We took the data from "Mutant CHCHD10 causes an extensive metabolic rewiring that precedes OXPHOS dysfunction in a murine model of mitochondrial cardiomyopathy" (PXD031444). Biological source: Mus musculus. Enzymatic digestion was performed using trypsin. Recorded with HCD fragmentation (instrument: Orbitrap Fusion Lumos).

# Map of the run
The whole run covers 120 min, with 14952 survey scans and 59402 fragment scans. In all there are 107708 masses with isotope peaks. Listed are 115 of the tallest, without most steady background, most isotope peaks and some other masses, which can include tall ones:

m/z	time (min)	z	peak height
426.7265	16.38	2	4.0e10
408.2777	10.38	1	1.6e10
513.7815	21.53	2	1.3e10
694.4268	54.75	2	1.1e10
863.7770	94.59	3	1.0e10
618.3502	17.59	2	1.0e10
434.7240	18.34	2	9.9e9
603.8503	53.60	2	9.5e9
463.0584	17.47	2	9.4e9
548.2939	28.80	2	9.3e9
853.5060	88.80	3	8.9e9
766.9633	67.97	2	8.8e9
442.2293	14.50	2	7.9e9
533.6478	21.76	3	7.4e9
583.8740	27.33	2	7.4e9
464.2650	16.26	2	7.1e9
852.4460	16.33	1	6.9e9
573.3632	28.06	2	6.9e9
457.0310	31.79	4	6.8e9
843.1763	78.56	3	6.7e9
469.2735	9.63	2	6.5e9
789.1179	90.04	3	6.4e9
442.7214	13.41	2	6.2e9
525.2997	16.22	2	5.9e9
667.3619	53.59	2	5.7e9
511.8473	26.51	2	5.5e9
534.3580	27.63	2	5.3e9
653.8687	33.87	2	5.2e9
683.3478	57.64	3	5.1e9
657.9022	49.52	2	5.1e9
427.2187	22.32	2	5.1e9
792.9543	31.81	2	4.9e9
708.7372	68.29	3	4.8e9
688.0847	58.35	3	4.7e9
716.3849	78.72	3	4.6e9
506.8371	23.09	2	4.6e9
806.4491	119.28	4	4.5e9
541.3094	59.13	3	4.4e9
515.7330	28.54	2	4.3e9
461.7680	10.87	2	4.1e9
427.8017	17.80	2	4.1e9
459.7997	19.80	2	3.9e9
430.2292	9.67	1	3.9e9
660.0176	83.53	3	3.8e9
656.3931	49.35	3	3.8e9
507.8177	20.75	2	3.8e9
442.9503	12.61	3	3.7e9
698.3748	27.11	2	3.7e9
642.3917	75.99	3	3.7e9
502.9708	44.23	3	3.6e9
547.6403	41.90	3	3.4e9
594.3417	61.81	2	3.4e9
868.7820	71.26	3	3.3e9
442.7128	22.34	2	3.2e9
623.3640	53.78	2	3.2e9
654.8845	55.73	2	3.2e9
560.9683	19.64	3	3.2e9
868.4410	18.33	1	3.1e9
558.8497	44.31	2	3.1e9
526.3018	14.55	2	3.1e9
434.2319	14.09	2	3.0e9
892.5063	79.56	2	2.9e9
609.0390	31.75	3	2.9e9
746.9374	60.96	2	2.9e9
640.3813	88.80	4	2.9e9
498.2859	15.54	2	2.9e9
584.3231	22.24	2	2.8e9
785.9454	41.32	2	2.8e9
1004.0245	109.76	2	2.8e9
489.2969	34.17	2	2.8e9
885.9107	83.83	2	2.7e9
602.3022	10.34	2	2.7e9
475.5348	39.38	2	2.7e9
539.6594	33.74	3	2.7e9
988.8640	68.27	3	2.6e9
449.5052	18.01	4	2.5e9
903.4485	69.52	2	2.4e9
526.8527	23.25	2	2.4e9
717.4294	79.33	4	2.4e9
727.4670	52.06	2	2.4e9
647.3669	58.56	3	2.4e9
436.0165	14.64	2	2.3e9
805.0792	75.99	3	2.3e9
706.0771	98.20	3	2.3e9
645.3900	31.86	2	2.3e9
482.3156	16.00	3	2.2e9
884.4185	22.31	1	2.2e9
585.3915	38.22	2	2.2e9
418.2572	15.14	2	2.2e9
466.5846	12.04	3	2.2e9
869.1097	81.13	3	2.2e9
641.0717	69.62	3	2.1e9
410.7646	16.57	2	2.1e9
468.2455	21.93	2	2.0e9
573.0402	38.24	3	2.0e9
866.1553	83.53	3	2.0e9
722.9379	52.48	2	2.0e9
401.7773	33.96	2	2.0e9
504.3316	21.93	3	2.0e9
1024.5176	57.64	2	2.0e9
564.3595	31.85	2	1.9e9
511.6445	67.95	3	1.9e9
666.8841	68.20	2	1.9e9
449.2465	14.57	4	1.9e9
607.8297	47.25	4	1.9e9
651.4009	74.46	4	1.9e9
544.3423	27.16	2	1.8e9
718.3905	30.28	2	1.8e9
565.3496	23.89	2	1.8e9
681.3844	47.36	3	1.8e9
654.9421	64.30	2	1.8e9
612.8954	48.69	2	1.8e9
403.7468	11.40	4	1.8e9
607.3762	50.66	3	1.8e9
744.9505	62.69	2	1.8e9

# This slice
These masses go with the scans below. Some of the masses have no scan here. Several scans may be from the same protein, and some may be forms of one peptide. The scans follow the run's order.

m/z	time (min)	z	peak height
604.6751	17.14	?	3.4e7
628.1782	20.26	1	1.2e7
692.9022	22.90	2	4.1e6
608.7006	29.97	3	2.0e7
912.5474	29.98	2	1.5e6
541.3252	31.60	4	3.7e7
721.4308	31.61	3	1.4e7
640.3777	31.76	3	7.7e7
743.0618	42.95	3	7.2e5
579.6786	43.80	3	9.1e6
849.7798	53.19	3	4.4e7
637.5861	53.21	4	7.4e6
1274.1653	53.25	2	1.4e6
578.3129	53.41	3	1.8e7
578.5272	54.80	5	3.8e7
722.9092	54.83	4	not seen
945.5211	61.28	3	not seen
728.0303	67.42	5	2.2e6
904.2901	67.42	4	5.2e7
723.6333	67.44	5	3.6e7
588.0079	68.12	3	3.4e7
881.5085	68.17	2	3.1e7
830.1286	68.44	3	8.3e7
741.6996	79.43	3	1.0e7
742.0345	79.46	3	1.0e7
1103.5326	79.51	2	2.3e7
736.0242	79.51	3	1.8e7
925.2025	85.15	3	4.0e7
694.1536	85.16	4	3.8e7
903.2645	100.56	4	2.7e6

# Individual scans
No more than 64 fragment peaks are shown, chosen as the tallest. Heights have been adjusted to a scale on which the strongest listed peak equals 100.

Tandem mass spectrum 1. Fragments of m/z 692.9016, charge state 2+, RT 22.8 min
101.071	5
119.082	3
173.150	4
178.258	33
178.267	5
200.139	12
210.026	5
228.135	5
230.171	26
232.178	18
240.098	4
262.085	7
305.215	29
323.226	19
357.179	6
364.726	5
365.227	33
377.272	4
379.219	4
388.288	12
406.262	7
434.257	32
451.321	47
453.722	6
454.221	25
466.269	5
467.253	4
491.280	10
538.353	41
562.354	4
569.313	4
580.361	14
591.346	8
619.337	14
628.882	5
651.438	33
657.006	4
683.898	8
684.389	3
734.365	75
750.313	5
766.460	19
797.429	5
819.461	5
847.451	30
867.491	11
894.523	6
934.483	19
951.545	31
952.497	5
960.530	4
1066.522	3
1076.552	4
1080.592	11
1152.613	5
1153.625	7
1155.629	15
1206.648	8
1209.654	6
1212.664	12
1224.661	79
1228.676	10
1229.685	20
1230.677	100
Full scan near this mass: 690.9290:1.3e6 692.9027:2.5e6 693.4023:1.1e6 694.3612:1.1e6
Proposed sequence: [TMTpro]-EGQDISK[TMTpro]
Conf.: 99%
Other possibilities: none
From: Titin (Ttn, A2ASS6)
Identified fragments: imm(Q) 101.071; cleaved tag 305.215; internal-QDI 357.179; a1+ 406.262; b1+ 434.257; y1+ 451.321; b2+ 491.280; y2+ 538.353; a3+ 591.346; b3+ 619.337; y3+ 651.438; parent-H2O++ 683.898; parent-NH3++ 684.389; b4+ 734.365; y4+ 766.460; b5+ 847.451; y5+ 894.523; b6+ 934.483; y6+ 951.545

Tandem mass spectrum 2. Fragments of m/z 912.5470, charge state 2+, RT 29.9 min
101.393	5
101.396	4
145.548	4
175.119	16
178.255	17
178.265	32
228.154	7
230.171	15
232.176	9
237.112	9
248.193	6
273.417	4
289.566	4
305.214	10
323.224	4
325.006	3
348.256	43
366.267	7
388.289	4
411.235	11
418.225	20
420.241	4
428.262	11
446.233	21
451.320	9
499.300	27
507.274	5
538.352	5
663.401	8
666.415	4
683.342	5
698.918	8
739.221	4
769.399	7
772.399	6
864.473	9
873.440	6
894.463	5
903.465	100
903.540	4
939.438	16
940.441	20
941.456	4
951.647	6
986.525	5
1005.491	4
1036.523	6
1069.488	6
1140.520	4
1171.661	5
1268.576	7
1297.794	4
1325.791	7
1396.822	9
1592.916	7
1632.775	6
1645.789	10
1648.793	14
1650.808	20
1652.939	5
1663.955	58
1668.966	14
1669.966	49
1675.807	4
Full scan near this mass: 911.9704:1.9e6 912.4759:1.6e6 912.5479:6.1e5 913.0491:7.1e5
Proposed sequence: [TMTpro]-TK[TMTpro]LTSGEAPGVR
Conf.: 99%
Other possibilities: none
From: Titin (Ttn, A2ASS6)
Identified fragments: y1+ 175.119; cleaved tag 305.214; y4-NH3+ 411.235; y4+ 428.262; y5+ 499.300; b7++ 663.401; b8++ 698.918; y8+ 772.399; y9+ 873.440; parent-H2O++ 903.540; b3+ 951.647; y10+ 986.525; a7+ 1297.794; b7+ 1325.791; b8+ 1396.822

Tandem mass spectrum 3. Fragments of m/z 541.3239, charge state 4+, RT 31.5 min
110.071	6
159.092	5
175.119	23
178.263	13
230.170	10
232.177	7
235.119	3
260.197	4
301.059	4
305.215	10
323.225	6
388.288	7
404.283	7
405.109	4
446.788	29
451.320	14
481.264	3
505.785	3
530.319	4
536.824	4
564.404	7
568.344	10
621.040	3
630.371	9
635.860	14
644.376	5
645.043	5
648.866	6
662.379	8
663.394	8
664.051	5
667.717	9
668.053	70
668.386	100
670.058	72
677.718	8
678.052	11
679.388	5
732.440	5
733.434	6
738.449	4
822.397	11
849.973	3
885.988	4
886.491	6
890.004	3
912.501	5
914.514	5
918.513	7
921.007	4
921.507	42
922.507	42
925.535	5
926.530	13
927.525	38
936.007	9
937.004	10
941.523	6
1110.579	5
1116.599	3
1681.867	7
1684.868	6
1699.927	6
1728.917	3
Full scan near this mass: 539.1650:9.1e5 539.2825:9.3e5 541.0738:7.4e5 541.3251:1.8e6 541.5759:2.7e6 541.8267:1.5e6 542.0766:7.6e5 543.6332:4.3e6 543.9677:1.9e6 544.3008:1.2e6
Proposed sequence: [TMTpro]-K[TMTpro]ETSTDK[TMTpro]WVR
Conf.: 90%
Other possibilities: none
From: Titin (Ttn, A2ASS6)
Identified fragments: imm(W) 159.092; y1+ 175.119; cleaved tag 305.215; y4++ 446.788; parent-H2O++++ 536.824; b7+++ 568.344; b8+++ 630.371; b6++ 635.860; y8++ 648.866; b9+++ 663.394

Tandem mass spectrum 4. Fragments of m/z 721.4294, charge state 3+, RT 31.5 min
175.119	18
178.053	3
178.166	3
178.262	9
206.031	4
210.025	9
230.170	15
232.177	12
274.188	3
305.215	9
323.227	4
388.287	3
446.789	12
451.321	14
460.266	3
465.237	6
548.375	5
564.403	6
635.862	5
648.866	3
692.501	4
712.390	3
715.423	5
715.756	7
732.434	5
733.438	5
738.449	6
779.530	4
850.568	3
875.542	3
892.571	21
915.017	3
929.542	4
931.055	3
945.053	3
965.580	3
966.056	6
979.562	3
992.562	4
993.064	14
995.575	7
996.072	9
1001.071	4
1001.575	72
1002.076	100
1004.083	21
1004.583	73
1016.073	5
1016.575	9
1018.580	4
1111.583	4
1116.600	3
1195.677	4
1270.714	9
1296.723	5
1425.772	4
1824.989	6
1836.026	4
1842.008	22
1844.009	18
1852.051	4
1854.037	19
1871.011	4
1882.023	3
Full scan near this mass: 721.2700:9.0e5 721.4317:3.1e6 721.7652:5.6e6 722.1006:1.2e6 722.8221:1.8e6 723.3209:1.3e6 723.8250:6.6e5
The same neutral mass as scan 3, in a different charge state and at about the same time. The peaks in common include scan 3's b6++, y1+, y4++ and y8++.
Proposed sequence: [TMTpro]-K[TMTpro]ETSTDK[TMTpro]WVR
Conf.: 99%
Other possibilities: none
From: Titin (Ttn, A2ASS6)
Identified fragments: y1+ 175.119; y2+ 274.188; cleaved tag 305.215; y4++ 446.789; y3+ 460.266; b6++ 635.862; y8++ 648.866; parent-H2O+++ 715.423; parent-NH3+++ 715.756; y4-NH3+ 875.542; y4+ 892.571; b8++ 945.053; y7+ 1195.677; b6+ 1270.714; y8+ 1296.723; y9+ 1425.772

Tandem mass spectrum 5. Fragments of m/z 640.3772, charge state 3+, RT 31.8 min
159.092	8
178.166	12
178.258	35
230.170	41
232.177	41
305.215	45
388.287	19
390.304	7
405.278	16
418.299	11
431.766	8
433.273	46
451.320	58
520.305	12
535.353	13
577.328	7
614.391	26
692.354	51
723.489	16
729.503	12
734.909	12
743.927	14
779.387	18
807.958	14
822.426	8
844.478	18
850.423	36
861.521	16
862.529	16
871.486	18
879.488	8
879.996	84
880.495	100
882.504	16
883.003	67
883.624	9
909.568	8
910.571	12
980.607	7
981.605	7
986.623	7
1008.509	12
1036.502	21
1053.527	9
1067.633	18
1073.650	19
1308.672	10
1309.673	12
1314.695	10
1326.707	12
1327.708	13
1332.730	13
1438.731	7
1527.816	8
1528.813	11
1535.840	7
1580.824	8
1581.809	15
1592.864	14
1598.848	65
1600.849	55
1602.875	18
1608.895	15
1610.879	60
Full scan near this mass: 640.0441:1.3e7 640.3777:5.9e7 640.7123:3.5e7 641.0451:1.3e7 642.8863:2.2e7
Proposed sequence: [TMTpro]-QSGDSAWK[TMTpro]K[TMTpro]
Conf.: 99%
Other possibilities: none
From: Titin (Ttn, A2ASS6)
Identified fragments: imm(W) 159.092; cleaved tag 305.215; a1+ 405.278; b1+ 433.273; y1+ 451.320; b2+ 520.305; y3++ 535.353; b3+ 577.328; y5++ 614.391; b4+ 692.354; b8++ 734.909; y8++ 743.927; b5+ 779.387; a6+ 822.426; b6+ 850.423; y2+ 883.624; a7+ 1008.509; b7+ 1036.502

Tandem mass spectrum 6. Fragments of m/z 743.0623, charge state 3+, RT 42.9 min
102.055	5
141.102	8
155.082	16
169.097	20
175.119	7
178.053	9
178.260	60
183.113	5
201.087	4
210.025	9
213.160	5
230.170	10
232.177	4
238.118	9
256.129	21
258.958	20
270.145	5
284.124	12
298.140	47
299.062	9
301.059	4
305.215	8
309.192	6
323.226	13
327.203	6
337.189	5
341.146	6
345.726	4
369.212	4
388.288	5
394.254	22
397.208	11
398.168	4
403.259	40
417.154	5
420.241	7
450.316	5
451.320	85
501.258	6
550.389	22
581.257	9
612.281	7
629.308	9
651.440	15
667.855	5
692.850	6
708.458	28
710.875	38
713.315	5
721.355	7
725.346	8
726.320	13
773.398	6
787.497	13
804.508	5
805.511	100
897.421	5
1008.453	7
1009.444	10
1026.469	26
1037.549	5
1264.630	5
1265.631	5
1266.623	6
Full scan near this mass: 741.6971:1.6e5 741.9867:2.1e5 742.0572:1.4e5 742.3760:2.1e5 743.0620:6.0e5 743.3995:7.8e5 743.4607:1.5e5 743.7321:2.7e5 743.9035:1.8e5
Proposed sequence: VLAC[Carbamidomethyl]NAGGPGEPAEVPGTVK[TMTpro]
Conf.: 90%
Other possibilities: none
From: Titin (Ttn, A2ASS6)
Identified fragments: imm(E) 102.055; internal-PA-CO 141.102; internal-GP 155.082; internal-PA 169.097; internal-AE 201.087; b2+ 213.160; internal-PGT-H2O 238.118; internal-PGT 256.129; internal-PGE 284.124; internal-EPA 298.140; cleaved tag 305.215; internal-GPGE 341.146; y4-H2O++ 345.726; y5-H2O++ 394.254; internal-PAEV 397.208; y5++ 403.259; internal-AC[Carbamidomethyl]NA 417.154; y1+ 451.320; y2+ 550.389; internal-PGEPAE 581.257; b6-NH3+ 612.281; b6+ 629.308; y3+ 651.440; y4+ 708.458; b8-H2O+ 725.346; b8-NH3+ 726.320; y5-H2O+ 787.497; y5+ 805.511; b10+ 897.421; b11-H2O+ 1008.453; b11-NH3+ 1009.444; b11+ 1026.469

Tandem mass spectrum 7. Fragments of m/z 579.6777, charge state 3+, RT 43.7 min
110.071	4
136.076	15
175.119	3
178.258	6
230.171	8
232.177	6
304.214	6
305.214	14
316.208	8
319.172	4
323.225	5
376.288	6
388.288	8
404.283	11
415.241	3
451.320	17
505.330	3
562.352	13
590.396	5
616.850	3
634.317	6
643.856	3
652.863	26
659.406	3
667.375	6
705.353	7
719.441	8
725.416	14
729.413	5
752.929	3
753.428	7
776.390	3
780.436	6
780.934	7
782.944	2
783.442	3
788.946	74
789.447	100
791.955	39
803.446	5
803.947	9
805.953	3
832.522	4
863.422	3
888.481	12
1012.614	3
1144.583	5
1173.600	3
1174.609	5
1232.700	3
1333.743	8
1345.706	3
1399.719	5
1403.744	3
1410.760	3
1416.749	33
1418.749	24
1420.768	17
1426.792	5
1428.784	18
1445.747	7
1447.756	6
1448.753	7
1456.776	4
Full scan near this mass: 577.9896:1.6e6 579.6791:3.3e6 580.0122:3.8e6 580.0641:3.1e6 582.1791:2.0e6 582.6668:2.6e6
Proposed sequence: [TMTpro]-VTGYYIERK[TMTpro]
Conf.: 99%
Other possibilities: none
From: Titin (Ttn, A2ASS6)
Identified fragments: imm(Y) 136.076; y2++ 304.214; cleaved tag 305.214; a1+ 376.288; b1+ 404.283; y1+ 451.320; b2+ 505.330; b3+ 562.352; y2-NH3+ 590.396; y7++ 616.850; b8++ 643.856; y8++ 667.375; y3-NH3+ 719.441; b4+ 725.416; y4-NH3+ 832.522; b5+ 888.481; y5+ 1012.614; y7+ 1232.700; y8+ 1333.743

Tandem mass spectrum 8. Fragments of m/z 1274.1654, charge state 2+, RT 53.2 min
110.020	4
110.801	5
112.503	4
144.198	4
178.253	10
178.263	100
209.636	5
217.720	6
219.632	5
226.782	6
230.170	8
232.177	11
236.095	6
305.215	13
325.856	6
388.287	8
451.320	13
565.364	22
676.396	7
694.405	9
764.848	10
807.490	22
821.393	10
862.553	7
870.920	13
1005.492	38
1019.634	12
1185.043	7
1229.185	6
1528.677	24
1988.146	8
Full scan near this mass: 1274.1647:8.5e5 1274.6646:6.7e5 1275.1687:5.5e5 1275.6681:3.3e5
Proposed sequence: [TMTpro]-EADRNDSGTYDLVLENK[TMTpro]
Conf.: 90%
Other possibilities: none
From: Titin (Ttn, A2ASS6)
Identified fragments: cleaved tag 305.215; y1+ 451.320; y2+ 565.364; y3-H2O+ 676.396; y3+ 694.405; b11++ 764.848; y4+ 807.490; b12++ 821.393; b13++ 870.920; b6+ 1005.492; y6+ 1019.634; b11+ 1528.677

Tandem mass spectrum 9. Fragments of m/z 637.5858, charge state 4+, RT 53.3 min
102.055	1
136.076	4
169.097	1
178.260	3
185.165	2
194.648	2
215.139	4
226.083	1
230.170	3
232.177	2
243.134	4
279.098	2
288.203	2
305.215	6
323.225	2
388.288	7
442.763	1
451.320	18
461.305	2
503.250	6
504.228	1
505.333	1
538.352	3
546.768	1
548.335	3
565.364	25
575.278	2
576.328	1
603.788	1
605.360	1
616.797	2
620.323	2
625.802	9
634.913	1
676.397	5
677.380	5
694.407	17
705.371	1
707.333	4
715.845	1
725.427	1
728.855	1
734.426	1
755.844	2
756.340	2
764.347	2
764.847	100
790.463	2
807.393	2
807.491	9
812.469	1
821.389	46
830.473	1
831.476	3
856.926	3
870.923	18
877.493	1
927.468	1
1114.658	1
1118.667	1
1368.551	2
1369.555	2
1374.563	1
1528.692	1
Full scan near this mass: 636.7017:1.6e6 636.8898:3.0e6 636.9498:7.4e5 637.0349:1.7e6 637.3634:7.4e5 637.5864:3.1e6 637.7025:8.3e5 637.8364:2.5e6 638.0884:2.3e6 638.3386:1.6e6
Same neutral mass as scan 8, in a different charge state and at about the same time. Shared peaks include that scan's b11+, b11++, b12++, b13++, y1+, y2+, y3+ and y4+.
Proposed sequence: [TMTpro]-EADRNDSGTYDLVLENK[TMTpro]
Conf.: 99%
Other possibilities: none
From: Titin (Ttn, A2ASS6)
Identified fragments: imm(E) 102.055; imm(Y) 136.076; internal-LE-CO 215.139; internal-LE 243.134; internal-YD 279.098; cleaved tag 305.215; y1+ 451.320; b6++ 503.250; b7++ 546.768; y2-NH3+ 548.335; y2+ 565.364; b8++ 575.278; b9-H2O++ 616.797; b3+ 620.323; b9++ 625.802; y3-H2O+ 676.397; y3-NH3+ 677.380; y3+ 694.407; b10++ 707.333; b11-H2O++ 755.844; b11-NH3++ 756.340; b11++ 764.847; y4-NH3+ 790.463; y4+ 807.491; b12++ 821.389; b13++ 870.923; b14++ 927.468; b11+ 1528.692

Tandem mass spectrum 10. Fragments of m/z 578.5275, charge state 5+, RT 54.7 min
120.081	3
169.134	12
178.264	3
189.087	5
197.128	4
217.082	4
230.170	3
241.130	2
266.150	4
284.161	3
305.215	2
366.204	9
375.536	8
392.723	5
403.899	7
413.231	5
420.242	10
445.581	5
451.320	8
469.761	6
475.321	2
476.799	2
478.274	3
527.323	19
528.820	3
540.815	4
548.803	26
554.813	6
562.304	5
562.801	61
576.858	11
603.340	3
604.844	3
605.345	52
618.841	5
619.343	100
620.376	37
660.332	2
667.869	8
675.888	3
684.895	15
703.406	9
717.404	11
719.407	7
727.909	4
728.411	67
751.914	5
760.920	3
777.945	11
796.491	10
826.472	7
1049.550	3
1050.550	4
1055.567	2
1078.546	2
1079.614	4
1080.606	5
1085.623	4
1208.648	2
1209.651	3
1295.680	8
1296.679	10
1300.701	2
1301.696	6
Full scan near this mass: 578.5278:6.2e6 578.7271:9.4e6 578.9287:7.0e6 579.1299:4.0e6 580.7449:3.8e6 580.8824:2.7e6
Proposed sequence: [TMTpro]-DAHRPGWLPVSESVTRPTFK[TMTpro]
Conf.: 99%
Other possibilities: none
From: Titin (Ttn, A2ASS6)
Identified fragments: imm(F) 120.081; internal-PV-CO 169.134; internal-SE-CO 189.087; internal-PV 197.128; internal-SE 217.082; internal-PVS-H2O 266.150; internal-PVS 284.161; cleaved tag 305.215; b7+++ 375.536; b4++ 392.723; b8+++ 413.231; b1+ 420.242; b9+++ 445.581; y1+ 451.320; b6++ 469.761; y5++ 476.799; y6++ 527.323; b7++ 562.801; y7++ 576.858; b8++ 619.343; y8++ 620.376; b9++ 667.869; y9-H2O++ 675.888; y9++ 684.895; b10++ 717.404; y10-H2O++ 719.407; y10++ 728.411; b11-H2O++ 751.914; b11++ 760.920; y11++ 777.945; y4+ 796.491; y12++ 826.472

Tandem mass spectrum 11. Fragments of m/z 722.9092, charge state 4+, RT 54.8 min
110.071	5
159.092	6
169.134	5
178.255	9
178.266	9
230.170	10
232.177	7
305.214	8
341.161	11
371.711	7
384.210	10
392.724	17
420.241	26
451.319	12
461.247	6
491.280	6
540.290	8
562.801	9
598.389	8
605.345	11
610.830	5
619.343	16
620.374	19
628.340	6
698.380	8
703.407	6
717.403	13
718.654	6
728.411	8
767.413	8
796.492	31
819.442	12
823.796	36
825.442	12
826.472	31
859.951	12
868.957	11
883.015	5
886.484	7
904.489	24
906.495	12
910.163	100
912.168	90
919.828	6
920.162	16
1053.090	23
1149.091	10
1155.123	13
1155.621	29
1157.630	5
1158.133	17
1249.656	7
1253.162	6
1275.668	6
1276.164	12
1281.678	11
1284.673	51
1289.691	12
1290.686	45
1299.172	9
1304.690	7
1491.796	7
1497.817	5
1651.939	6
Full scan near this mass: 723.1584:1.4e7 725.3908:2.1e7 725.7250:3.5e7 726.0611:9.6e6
The same neutral mass as scan 10, at another charge and at about the same time. The peaks in common include scan 10's b7++, b8++, b10++, y1+, y4+, y8++, y10++ and y12++.
Proposed sequence: [TMTpro]-DAHRPGWLPVSESVTRPTFK[TMTpro]
Conf.: 99%
Other possibilities: none
From: Titin (Ttn, A2ASS6)
Identified fragments: imm(H) 110.071; imm(W) 159.092; cleaved tag 305.214; internal-PGW 341.161; b4-NH3++ 384.210; b4++ 392.724; b1+ 420.241; y1+ 451.319; b6-NH3++ 461.247; b2+ 491.280; b7++ 562.801; y2+ 598.389; b8-NH3++ 610.830; b8++ 619.343; y8++ 620.374; b3+ 628.340; b16+++ 698.380; b10++ 717.403; parent-NH3++++ 718.654; y10++ 728.411; b4-NH3+ 767.413; y4+ 796.492; y19+++ 823.796; b12++ 825.442; y12++ 826.472; b13-H2O++ 859.951; b13++ 868.957; y13++ 883.015; y16++ 1053.090; y12+ 1651.939

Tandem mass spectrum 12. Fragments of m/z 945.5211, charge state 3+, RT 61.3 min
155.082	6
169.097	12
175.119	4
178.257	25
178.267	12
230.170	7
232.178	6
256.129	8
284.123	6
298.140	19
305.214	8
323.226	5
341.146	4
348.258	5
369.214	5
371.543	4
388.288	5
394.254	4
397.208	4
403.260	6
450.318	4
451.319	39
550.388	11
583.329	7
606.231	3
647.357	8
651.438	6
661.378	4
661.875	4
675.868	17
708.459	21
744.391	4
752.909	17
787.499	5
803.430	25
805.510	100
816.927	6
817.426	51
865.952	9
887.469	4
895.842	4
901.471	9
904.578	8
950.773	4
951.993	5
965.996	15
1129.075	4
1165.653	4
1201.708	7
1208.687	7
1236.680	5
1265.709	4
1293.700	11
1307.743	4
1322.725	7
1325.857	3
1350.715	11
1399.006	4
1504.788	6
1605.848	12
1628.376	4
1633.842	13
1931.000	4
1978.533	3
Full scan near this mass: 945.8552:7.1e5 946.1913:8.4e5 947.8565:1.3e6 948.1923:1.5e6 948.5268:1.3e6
Against scan 6, this peptide measures about 607.38 Da heavier. Recurring here: that scan's y1+, y2+, y3+, y4+, y5+ and y5++. Shifted by that mass: scan 6's b6+ to 1236.680 (b8+ here), b10+ to 1504.788 (b12+ here), b11+ to 1633.842 (b13+ here).
Proposed sequence: [TMTpro]-FRVLAC[Carbamidomethyl]NAGGPGEPAEVPGTVK[TMTpro]
Conf.: 99%
Other possibilities: none
From: Titin (Ttn, A2ASS6)
Identified fragments: internal-GP 155.082; internal-PA 169.097; internal-PGT 256.129; internal-PGE 284.123; internal-EPA 298.140; cleaved tag 305.214; internal-GPGE 341.146; y5-H2O++ 394.254; internal-PAEV 397.208; y5++ 403.260; y1+ 451.319; y2+ 550.388; b7++ 583.329; b9++ 647.357; y3+ 651.438; b10++ 675.868; y4+ 708.459; b12-NH3++ 744.391; b12++ 752.909; y5-H2O+ 787.499; y5+ 805.510; b13++ 817.426; b14++ 865.952; b15++ 901.471; y6+ 904.578; b16++ 965.996; b7+ 1165.653; y9+ 1201.708; a8+ 1208.687; b8+ 1236.680; a9+ 1265.709; b9+ 1293.700; a10+ 1322.725; b10+ 1350.715; b12+ 1504.788; a13+ 1605.848; b13+ 1633.842; b16+ 1931.000

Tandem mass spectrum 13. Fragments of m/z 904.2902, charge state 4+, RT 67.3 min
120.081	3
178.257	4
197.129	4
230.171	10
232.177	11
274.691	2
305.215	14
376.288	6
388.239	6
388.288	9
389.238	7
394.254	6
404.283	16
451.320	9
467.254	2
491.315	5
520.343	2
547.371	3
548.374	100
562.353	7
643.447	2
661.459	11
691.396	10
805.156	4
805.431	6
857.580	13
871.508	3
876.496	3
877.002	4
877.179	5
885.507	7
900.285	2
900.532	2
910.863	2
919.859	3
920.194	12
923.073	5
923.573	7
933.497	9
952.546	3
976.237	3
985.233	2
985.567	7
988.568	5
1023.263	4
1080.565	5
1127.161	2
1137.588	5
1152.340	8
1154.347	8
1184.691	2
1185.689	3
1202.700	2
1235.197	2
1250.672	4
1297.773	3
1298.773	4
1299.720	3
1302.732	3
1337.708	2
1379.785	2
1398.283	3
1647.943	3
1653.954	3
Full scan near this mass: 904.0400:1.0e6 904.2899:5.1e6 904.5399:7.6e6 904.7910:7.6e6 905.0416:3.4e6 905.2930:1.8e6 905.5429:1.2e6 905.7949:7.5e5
Proposed sequence: [TMTpro]-VSAENQFGISK[TMTpro]PLK[TMTpro]SEEPVIPK[TMTpro]
Conf.: 99%
Other possibilities: none
From: Titin (Ttn, A2ASS6)
Identified fragments: imm(F) 120.081; internal-PV 197.129; y2++ 274.691; cleaved tag 305.215; a1+ 376.288; b1+ 404.283; y1+ 451.320; b2+ 491.315; internal-SK[TMTpro] 520.343; y2+ 548.374; b3+ 562.353; y3-H2O+ 643.447; y3+ 661.459; b4+ 691.396; b5+ 805.431; y5+ 857.580; b11-H2O++ 876.496; b11-NH3++ 877.002; b11++ 885.507; b17+++ 919.859; y11++ 923.073; y11++ 13C 923.573; b6+ 933.497; b19+++ 985.233; b19+++ 13C 985.567; internal-PLK[TMTpro]SEE 988.568; b7+ 1080.565; b8+ 1137.588; y8-H2O+ 1184.691; y8-H2O+ 13C 1185.689; y8+ 1202.700; b9+ 1250.672; b10+ 1337.708

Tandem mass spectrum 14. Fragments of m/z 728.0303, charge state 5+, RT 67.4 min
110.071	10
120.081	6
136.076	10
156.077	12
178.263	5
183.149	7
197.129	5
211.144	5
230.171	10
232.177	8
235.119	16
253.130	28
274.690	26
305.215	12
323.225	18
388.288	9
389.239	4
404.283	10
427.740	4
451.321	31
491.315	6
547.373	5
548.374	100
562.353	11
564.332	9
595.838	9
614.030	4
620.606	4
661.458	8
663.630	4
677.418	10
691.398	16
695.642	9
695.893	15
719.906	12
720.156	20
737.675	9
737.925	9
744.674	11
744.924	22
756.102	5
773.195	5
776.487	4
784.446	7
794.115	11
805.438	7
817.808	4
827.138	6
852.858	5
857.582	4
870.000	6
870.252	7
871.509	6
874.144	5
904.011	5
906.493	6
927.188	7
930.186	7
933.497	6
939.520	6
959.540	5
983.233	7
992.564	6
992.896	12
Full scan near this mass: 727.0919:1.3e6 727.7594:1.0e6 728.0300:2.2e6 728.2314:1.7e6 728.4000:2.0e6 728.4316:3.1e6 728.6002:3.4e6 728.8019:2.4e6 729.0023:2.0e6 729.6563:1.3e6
Relative to scan 13, this peptide measures about 21.98 Da heavier. Shared peaks include scan 13's b4+, b5+, b6+, y1+, y2+, y2++, y3+ and y5+. Moved by the same mass, divided by the ion's charge: that scan's b17+++ to 927.188, b19+++ to 992.564.
Proposed sequence: [TMTpro]-VSAENQFGISK[TMTpro]PLK[TMTpro]SEEPVIPK[TMTpro] and a sodium ion in place of a proton (+21.982 Da), position not fixed by the fragments
Conf.: 90%
Other possibilities: none
From: Titin (Ttn, A2ASS6)
Identified fragments: imm(F) 120.081; y2++ 274.690; cleaved tag 305.215; b1+ 404.283; y1+ 451.321; b2+ 491.315; y2+ 548.374; b3+ 562.353; y3+ 661.458; b4+ 691.398; internal-LK[TMTpro]SE[Cation:Na] 784.446; b5+ 805.438; y15+++ 852.858; y5+ 857.582; b17+++ 927.188; b6+ 933.497; b18+++ 959.540; b19+++ 992.564; b19+++ 13C 992.896

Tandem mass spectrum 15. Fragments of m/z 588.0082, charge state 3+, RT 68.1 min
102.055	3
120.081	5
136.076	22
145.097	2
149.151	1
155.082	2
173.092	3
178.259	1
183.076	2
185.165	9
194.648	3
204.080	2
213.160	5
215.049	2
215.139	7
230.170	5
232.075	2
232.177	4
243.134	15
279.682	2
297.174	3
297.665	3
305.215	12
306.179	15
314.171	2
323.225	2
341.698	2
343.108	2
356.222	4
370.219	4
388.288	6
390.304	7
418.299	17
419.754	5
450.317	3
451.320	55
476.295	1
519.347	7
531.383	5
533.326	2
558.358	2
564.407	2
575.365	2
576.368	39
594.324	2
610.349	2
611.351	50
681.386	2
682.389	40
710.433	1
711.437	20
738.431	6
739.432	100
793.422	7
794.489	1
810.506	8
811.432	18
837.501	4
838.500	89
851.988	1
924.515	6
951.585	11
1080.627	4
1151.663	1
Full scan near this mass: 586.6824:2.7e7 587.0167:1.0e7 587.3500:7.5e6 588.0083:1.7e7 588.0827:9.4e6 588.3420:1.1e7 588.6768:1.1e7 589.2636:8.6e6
Proposed sequence: [TMTpro]-LTGYVLEAC[Carbamidomethyl]K[TMTpro]
Conf.: 99%
Other possibilities: none
From: Titin (Ttn, A2ASS6)
Identified fragments: imm(E) 102.055; imm(Y) 136.076; internal-VL-CO 185.165; internal-AC[Carbamidomethyl]-CO 204.080; internal-VL 213.160; internal-LE-CO 215.139; internal-AC[Carbamidomethyl] 232.075; internal-LE 243.134; y2-NH3++ 297.665; cleaved tag 305.215; y2++ 306.179; internal-LEA 314.171; y3++ 341.698; a1+ 390.304; b1+ 418.299; y1+ 451.320; b2+ 519.347; b3-H2O+ 558.358; b3+ 576.368; y2-NH3+ 594.324; y2+ 611.351; y3+ 682.389; a4+ 711.437; b4+ 739.432; y4-H2O+ 793.422; a5+ 810.506; y4+ 811.432; b5+ 838.500; y5+ 924.515; b6+ 951.585; b7+ 1080.627; b8+ 1151.663

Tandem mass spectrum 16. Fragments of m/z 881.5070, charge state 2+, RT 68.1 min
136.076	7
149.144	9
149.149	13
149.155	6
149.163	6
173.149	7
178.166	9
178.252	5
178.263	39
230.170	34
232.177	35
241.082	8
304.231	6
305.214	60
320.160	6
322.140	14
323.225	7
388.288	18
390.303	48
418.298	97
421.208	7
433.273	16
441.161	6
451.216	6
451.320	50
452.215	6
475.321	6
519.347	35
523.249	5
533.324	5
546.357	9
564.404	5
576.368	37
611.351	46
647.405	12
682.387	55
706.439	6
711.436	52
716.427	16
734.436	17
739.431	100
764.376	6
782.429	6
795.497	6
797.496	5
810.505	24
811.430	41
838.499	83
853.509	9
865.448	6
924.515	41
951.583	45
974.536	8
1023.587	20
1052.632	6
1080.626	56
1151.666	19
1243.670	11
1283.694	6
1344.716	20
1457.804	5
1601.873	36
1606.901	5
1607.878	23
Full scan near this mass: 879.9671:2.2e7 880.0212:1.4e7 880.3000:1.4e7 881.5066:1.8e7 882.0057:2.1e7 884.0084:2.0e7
Same neutral mass as scan 15, at another charge and at about the same time. Recurring here: scan 15's b6+, b7+, b8+, y1+, y2+, y3+, y4+ and y5+.
Proposed sequence: [TMTpro]-LTGYVLEAC[Carbamidomethyl]K[TMTpro]
Conf.: 99%
Other possibilities: none
From: Titin (Ttn, A2ASS6)
Identified fragments: imm(Y) 136.076; cleaved tag 305.214; internal-GYV 320.160; internal-TGY 322.140; a1+ 390.303; b1+ 418.298; internal-TGYV 421.208; y1+ 451.320; b2+ 519.347; b3+ 576.368; y2+ 611.351; y3+ 682.387; a4+ 711.436; b4+ 739.431; a5+ 810.505; y4+ 811.430; b5+ 838.499; y5+ 924.515; b6+ 951.583; y6+ 1023.587; a7+ 1052.632; b7+ 1080.626; b8+ 1151.666; y8+ 1243.670; y9+ 1344.716

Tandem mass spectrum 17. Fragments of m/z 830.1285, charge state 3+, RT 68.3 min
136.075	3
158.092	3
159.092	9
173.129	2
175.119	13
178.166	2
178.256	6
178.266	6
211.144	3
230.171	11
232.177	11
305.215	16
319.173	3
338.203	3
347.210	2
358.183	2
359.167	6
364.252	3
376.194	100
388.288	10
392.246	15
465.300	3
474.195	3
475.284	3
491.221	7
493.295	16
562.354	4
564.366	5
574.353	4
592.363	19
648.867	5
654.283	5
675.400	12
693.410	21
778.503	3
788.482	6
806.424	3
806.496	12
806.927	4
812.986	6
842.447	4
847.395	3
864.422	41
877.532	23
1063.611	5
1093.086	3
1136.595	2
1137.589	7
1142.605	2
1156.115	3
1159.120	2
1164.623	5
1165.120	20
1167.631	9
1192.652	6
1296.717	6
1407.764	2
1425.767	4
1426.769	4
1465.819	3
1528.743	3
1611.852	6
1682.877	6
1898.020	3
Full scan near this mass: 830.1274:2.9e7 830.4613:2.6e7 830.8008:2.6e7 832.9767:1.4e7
Proposed sequence: [TMTpro]-STVTLAWEK[TMTpro]PLYDGGSR
Conf.: 99%
Other possibilities: none
From: Titin (Ttn, A2ASS6)
Identified fragments: imm(Y) 136.075; y1-NH3+ 158.092; imm(W) 159.092; y1+ 175.119; internal-PL 211.144; cleaved tag 305.215; y3+ 319.173; y4-H2O+ 358.183; y4-NH3+ 359.167; a1+ 364.252; y4+ 376.194; b1+ 392.246; a2+ 465.300; y5-NH3+ 474.195; b2-H2O+ 475.284; y5+ 491.221; b2+ 493.295; internal-EK[TMTpro] 562.354; a3+ 564.366; b3-H2O+ 574.353; b3+ 592.363; y9++ 648.867; y6+ 654.283; b4-H2O+ 675.400; b4+ 693.410; a5+ 778.503; b5-H2O+ 788.482; y11++ 806.424; b5+ 806.496; y11++ 13C 806.927; b9++ 812.986; y8-NH3+ 847.395; y8+ 864.422; b6+ 877.532; b7+ 1063.611; b8+ 1192.652; y9+ 1296.717; y10-H2O+ 1407.764; y10+ 1425.767; y10+ 13C 1426.769; y11+ 1611.852; y12+ 1682.877

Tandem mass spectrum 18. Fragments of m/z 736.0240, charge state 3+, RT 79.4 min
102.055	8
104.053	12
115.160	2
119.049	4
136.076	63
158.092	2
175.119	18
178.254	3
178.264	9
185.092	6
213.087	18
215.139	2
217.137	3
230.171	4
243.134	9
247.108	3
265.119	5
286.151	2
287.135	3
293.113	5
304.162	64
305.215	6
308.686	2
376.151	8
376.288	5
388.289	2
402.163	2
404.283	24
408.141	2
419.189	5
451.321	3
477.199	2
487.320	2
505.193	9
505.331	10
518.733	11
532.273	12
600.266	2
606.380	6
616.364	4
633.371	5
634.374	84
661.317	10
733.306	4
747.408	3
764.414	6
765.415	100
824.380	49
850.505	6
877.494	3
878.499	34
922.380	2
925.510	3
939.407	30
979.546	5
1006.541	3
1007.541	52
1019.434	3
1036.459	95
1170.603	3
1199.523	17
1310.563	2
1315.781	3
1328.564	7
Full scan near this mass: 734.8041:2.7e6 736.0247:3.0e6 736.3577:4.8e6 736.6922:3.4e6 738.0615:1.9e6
Proposed sequence: [TMTpro]-VTEMLEYPDYELDER
Conf.: 99%
Other possibilities: none
From: Titin (Ttn, A2ASS6)
Identified fragments: imm(E) 102.055; imm(M) 104.053; imm(Y) 136.076; y1-NH3+ 158.092; y1+ 175.119; internal-PD-CO 185.092; internal-PD 213.087; internal-LE-CO 215.139; internal-LE 243.134; internal-EY-CO 265.119; y2-H2O+ 286.151; y2-NH3+ 287.135; internal-EY 293.113; y2+ 304.162; cleaved tag 305.215; internal-YPD 376.151; a1+ 376.288; y3-NH3+ 402.163; b1+ 404.283; internal-DYE 408.141; y3+ 419.189; b2-H2O+ 487.320; internal-EYPD 505.193; b2+ 505.331; y8++ 518.733; y4+ 532.273; y9++ 600.266; a3+ 606.380; b3-H2O+ 616.364; b3+ 634.374; y5+ 661.317; internal-PDYELD 733.306; b4-H2O+ 747.408; b4+ 765.415; y6+ 824.380; a5+ 850.505; b5+ 878.499; y7-NH3+ 922.380; y7+ 939.407; a6+ 979.546; b6+ 1007.541; y8-NH3+ 1019.434; y8+ 1036.459; b7+ 1170.603; y9+ 1199.523; y10-H2O+ 1310.563; y10+ 1328.564

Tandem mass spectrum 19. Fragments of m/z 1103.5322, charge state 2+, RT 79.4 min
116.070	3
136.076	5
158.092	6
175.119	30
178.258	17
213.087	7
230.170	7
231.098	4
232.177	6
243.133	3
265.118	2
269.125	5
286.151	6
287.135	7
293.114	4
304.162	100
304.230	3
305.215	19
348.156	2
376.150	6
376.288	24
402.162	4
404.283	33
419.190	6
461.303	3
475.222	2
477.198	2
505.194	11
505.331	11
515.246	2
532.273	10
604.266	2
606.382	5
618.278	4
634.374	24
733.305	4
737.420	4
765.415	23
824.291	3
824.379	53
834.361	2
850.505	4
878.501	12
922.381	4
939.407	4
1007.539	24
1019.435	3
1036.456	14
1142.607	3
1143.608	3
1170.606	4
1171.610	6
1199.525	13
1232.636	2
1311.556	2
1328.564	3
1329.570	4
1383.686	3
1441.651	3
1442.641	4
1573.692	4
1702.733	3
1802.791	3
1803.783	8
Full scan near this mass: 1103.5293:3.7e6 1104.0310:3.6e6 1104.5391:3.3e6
The same neutral mass as scan 18, in a different charge state and at about the same time. Shared peaks include scan 18's y2+, y3+, y4+, y6+, y7+, y8+, y9+ and y10+.
Proposed sequence: [TMTpro]-VTEMLEYPDYELDER
Conf.: 99%
Other possibilities: none
From: Titin (Ttn, A2ASS6)
Identified fragments: imm(Y) 136.076; y1-NH3+ 158.092; y1+ 175.119; internal-PD 213.087; internal-TE 231.098; internal-LE 243.133; internal-EY-CO 265.118; y2-H2O+ 286.151; y2-NH3+ 287.135; internal-EY 293.114; y2+ 304.162; cleaved tag 305.215; internal-YPD 376.150; a1+ 376.288; y3-NH3+ 402.162; b1+ 404.283; y3+ 419.190; internal-TEML 475.222; internal-EYPD 505.194; b2+ 505.331; y4-NH3+ 515.246; y4+ 532.273; a3+ 606.382; internal-PDYEL 618.278; b3+ 634.374; internal-PDYELD 733.305; a4+ 737.420; b4+ 765.415; y6+ 824.379; a5+ 850.505; b5+ 878.501; y7-NH3+ 922.381; y7+ 939.407; b6+ 1007.539; y8-NH3+ 1019.435; y8+ 1036.456; a7+ 1142.607; a7+ 13C 1143.608; b7+ 1170.606; b7+ 13C 1171.610; y9+ 1199.525; y10+ 1328.564; y10+ 13C 1329.570; y11+ 1441.651; y14+ 1802.791

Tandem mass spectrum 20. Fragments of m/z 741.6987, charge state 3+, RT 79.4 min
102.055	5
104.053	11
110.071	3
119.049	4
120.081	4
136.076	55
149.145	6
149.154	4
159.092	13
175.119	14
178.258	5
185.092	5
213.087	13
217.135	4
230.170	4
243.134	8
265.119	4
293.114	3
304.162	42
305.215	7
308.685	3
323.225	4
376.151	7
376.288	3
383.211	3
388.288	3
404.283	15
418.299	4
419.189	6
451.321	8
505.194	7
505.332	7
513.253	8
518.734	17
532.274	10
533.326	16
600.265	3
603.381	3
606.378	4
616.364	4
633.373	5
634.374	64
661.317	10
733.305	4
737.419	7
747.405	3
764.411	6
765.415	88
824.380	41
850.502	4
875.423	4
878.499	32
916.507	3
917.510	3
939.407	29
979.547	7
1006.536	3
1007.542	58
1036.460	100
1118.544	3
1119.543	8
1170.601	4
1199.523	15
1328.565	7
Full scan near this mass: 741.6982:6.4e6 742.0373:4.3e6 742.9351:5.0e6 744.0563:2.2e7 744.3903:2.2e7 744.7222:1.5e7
Proposed sequence: [TMTpro]-VTEMLEYP[Oxidation]DYELDER selected as M+1
Conf.: 65%
Other possibilities: [TMTpro]-VTEM[Oxidation]LEYPDYELDER selected as M+1 (20%)
From: Titin (Ttn, A2ASS6)
Identified fragments (top candidate): imm(E) 102.055; imm(M) 104.053; imm(Y) 136.076; y1+ 175.119; internal-LE 243.134; internal-EY-CO 265.119; internal-EY 293.114; y2+ 304.162; cleaved tag 305.215; a1+ 376.288; b1+ 404.283; y3+ 419.189; b2+ 505.332; y4+ 532.274; a3+ 606.378; b3-H2O+ 616.364; b3+ 634.374; y5+ 661.317; a4+ 737.419; b4-H2O+ 747.405; b4+ 765.415; y6+ 824.380; a5+ 850.502; b5+ 878.499; y7+ 939.407; a6+ 979.547; b6+ 1007.542; b7+ 1170.601

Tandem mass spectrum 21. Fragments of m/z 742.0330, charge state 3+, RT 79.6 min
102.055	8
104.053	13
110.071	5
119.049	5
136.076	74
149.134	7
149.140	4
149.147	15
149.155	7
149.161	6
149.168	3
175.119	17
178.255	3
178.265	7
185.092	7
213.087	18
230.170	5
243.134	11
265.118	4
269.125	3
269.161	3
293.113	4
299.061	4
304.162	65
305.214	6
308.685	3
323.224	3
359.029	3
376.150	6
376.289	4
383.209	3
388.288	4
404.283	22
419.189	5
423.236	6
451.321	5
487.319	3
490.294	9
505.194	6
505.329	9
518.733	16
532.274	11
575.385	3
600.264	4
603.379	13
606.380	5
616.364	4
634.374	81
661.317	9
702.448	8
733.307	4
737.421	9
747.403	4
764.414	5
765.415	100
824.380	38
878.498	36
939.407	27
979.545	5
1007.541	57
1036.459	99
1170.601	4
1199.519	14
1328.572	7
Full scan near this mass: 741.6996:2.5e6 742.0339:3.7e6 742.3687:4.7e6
Proposed sequence: [TMTpro]-VTEMLEYP[Oxidation]DYELDER selected as M+2
Conf.: 80%
Other possibilities: [TMTpro]-VTEM[Oxidation]LEYPDYELDER selected as M+2 (10%)
From: Titin (Ttn, A2ASS6)
Identified fragments (top candidate): imm(E) 102.055; imm(M) 104.053; imm(Y) 136.076; y1+ 175.119; internal-LE 243.134; internal-EY-CO 265.118; internal-EY 293.113; y2+ 304.162; cleaved tag 305.214; a1+ 376.289; b1+ 404.283; y3+ 419.189; b2-H2O+ 487.319; b2+ 505.329; y4+ 532.274; a3+ 606.380; b3-H2O+ 616.364; b3+ 634.374; y5+ 661.317; a4+ 737.421; b4-H2O+ 747.403; b4+ 765.415; y6+ 824.380; b5+ 878.498; y7+ 939.407; a6+ 979.545; b6+ 1007.541; b7+ 1170.601

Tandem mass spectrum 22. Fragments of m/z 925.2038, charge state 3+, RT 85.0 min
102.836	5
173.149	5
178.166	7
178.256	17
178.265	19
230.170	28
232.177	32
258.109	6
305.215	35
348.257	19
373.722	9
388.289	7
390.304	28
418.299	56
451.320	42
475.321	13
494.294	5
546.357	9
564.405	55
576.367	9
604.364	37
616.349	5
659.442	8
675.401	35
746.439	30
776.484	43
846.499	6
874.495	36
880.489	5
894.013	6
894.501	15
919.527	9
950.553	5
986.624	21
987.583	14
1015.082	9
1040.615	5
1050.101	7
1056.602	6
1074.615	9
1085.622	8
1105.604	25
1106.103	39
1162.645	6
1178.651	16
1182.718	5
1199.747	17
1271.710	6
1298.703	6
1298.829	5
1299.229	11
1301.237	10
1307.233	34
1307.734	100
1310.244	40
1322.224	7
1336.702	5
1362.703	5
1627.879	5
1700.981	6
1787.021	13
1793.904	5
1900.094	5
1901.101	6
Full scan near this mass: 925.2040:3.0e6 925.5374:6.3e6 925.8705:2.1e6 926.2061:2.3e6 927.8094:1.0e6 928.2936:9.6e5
Proposed sequence: [TMTpro]-LGEAAQLSC[Carbamidomethyl]QIVGRPLPDIK[TMTpro]
Conf.: 99%
Other possibilities: none
From: Titin (Ttn, A2ASS6)
Identified fragments: internal-GEA 258.109; cleaved tag 305.215; a1+ 390.304; b1+ 418.299; y1+ 451.320; b2+ 475.321; y2+ 564.405; a3+ 576.367; b3+ 604.364; b4+ 675.401; b5+ 746.439; y4+ 776.484; a6+ 846.499; b6+ 874.495; y13++ 894.013; b14++ 894.501; parent-NH3+++ 919.527; y14++ 950.553; y6+ 986.624; b7+ 987.583; y16++ 1050.101; b8-H2O+ 1056.602; b8+ 1074.615; y17++ 1085.622; b18++ 1105.604; b18++ 13C 1106.103; y19++ 1178.651; y8-NH3+ 1182.718; y8+ 1199.747; b10+ 1362.703; y13+ 1787.021; y14+ 1900.094; y14+ 13C 1901.101

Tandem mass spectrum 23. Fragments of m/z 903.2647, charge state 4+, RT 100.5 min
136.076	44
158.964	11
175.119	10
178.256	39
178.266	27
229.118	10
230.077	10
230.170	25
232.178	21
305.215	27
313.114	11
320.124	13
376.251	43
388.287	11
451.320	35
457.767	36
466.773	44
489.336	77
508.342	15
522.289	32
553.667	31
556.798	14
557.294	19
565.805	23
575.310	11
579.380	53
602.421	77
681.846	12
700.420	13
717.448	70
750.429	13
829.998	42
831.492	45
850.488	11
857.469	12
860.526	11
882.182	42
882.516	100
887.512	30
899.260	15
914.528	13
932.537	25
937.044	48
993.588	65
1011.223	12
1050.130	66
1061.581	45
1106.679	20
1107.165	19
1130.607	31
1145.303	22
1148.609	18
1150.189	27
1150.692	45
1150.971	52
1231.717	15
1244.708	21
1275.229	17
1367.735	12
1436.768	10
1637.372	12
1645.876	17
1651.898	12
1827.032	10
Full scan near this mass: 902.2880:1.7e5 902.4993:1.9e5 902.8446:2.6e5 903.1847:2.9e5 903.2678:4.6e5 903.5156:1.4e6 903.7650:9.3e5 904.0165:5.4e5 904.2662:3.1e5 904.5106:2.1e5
Proposed sequence: [TMTpro]-AIIDNTESYSLLIVDK[TMTpro]VNRYDAGK[TMTpro]
Conf.: 99%
Other possibilities: none
From: Titin (Ttn, A2ASS6)
Identified fragments: imm(Y) 136.076; internal-ID 229.118; internal-DN 230.077; cleaved tag 305.215; b1+ 376.251; y1+ 451.320; b2+ 489.336; y2+ 508.342; y9+++ 553.667; y3+ 579.380; b3+ 602.421; y13+++ 700.420; b4+ 717.448; y9++ 829.998; b5+ 831.492; y17+++ 850.488; y5+ 857.469; y10++ 887.512; b6-H2O+ 914.528; b6+ 932.537; y11++ 937.044; y12++ 993.588; b21+++ 1011.223; y13++ 1050.130; b7+ 1061.581; y14++ 1106.679; b8-H2O+ 1130.607; b8+ 1148.609; y15++ 1150.189; y15++ 13C 1150.692; y16++ 1231.717; y17++ 1275.229

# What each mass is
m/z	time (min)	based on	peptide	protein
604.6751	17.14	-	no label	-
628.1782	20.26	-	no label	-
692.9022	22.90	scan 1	[TMTpro]-EGQDISK[TMTpro]	Ttn
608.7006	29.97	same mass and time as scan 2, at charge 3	[TMTpro]-TK[TMTpro]LTSGEAPGVR	Ttn
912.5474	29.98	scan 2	[TMTpro]-TK[TMTpro]LTSGEAPGVR	Ttn
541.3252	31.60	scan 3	[TMTpro]-K[TMTpro]ETSTDK[TMTpro]WVR	Ttn
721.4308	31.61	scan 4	[TMTpro]-K[TMTpro]ETSTDK[TMTpro]WVR	Ttn
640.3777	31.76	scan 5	[TMTpro]-QSGDSAWK[TMTpro]K[TMTpro]	Ttn
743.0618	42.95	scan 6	VLAC[Carbamidomethyl]NAGGPGEPAEVPGTVK[TMTpro]	Ttn
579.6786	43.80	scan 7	[TMTpro]-VTGYYIERK[TMTpro]	Ttn
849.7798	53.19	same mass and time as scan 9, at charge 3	[TMTpro]-EADRNDSGTYDLVLENK[TMTpro]	Ttn
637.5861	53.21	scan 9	[TMTpro]-EADRNDSGTYDLVLENK[TMTpro]	Ttn
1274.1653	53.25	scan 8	[TMTpro]-EADRNDSGTYDLVLENK[TMTpro]	Ttn
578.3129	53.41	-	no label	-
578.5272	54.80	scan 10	[TMTpro]-DAHRPGWLPVSESVTRPTFK[TMTpro]	Ttn
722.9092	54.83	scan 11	[TMTpro]-DAHRPGWLPVSESVTRPTFK[TMTpro]	Ttn
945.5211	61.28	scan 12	[TMTpro]-FRVLAC[Carbamidomethyl]NAGGPGEPAEVPGTVK[TMTpro]	Ttn
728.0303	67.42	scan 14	[TMTpro]-VSAENQFGISK[TMTpro]PLK[TMTpro]SEEPVIPK[TMTpro] with a sodium ion in place of a proton (+21.982 Da) (unlocalised)	Ttn
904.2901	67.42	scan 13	[TMTpro]-VSAENQFGISK[TMTpro]PLK[TMTpro]SEEPVIPK[TMTpro]	Ttn
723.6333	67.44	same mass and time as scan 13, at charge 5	[TMTpro]-VSAENQFGISK[TMTpro]PLK[TMTpro]SEEPVIPK[TMTpro]	Ttn
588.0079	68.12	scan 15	[TMTpro]-LTGYVLEAC[Carbamidomethyl]K[TMTpro]	Ttn
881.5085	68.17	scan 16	[TMTpro]-LTGYVLEAC[Carbamidomethyl]K[TMTpro]	Ttn
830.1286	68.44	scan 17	[TMTpro]-STVTLAWEK[TMTpro]PLYDGGSR	Ttn
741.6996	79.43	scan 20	[TMTpro]-VTEMLEYP[Oxidation]DYELDER selected as M+1 (site uncertain)	Ttn
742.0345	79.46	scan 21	[TMTpro]-VTEMLEYP[Oxidation]DYELDER selected as M+2 (site uncertain)	Ttn
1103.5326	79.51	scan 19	[TMTpro]-VTEMLEYPDYELDER	Ttn
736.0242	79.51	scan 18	[TMTpro]-VTEMLEYPDYELDER	Ttn
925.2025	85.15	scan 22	[TMTpro]-LGEAAQLSC[Carbamidomethyl]QIVGRPLPDIK[TMTpro]	Ttn
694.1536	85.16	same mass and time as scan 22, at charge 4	[TMTpro]-LGEAAQLSC[Carbamidomethyl]QIVGRPLPDIK[TMTpro]	Ttn
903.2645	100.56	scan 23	[TMTpro]-AIIDNTESYSLLIVDK[TMTpro]VNRYDAGK[TMTpro]	Ttn

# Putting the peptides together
- Scans 1, 2, 3, 4, 5, 6, 7, 8, 9, 10, 11, 12, 13, 14, 15, 16, 17, 18, 19, 20, 21, 22 and 23: 15 peptides of Titin (Ttn, A2ASS6). These scans cover residues 31280-31303, 31438-31464, 31662-31681, 31894-31930, 31962-31968, 31985-32001, 32091-32112, 32150-32167, 32260-32268, 32314-32325 and 32335-32354 of its 35213 residues.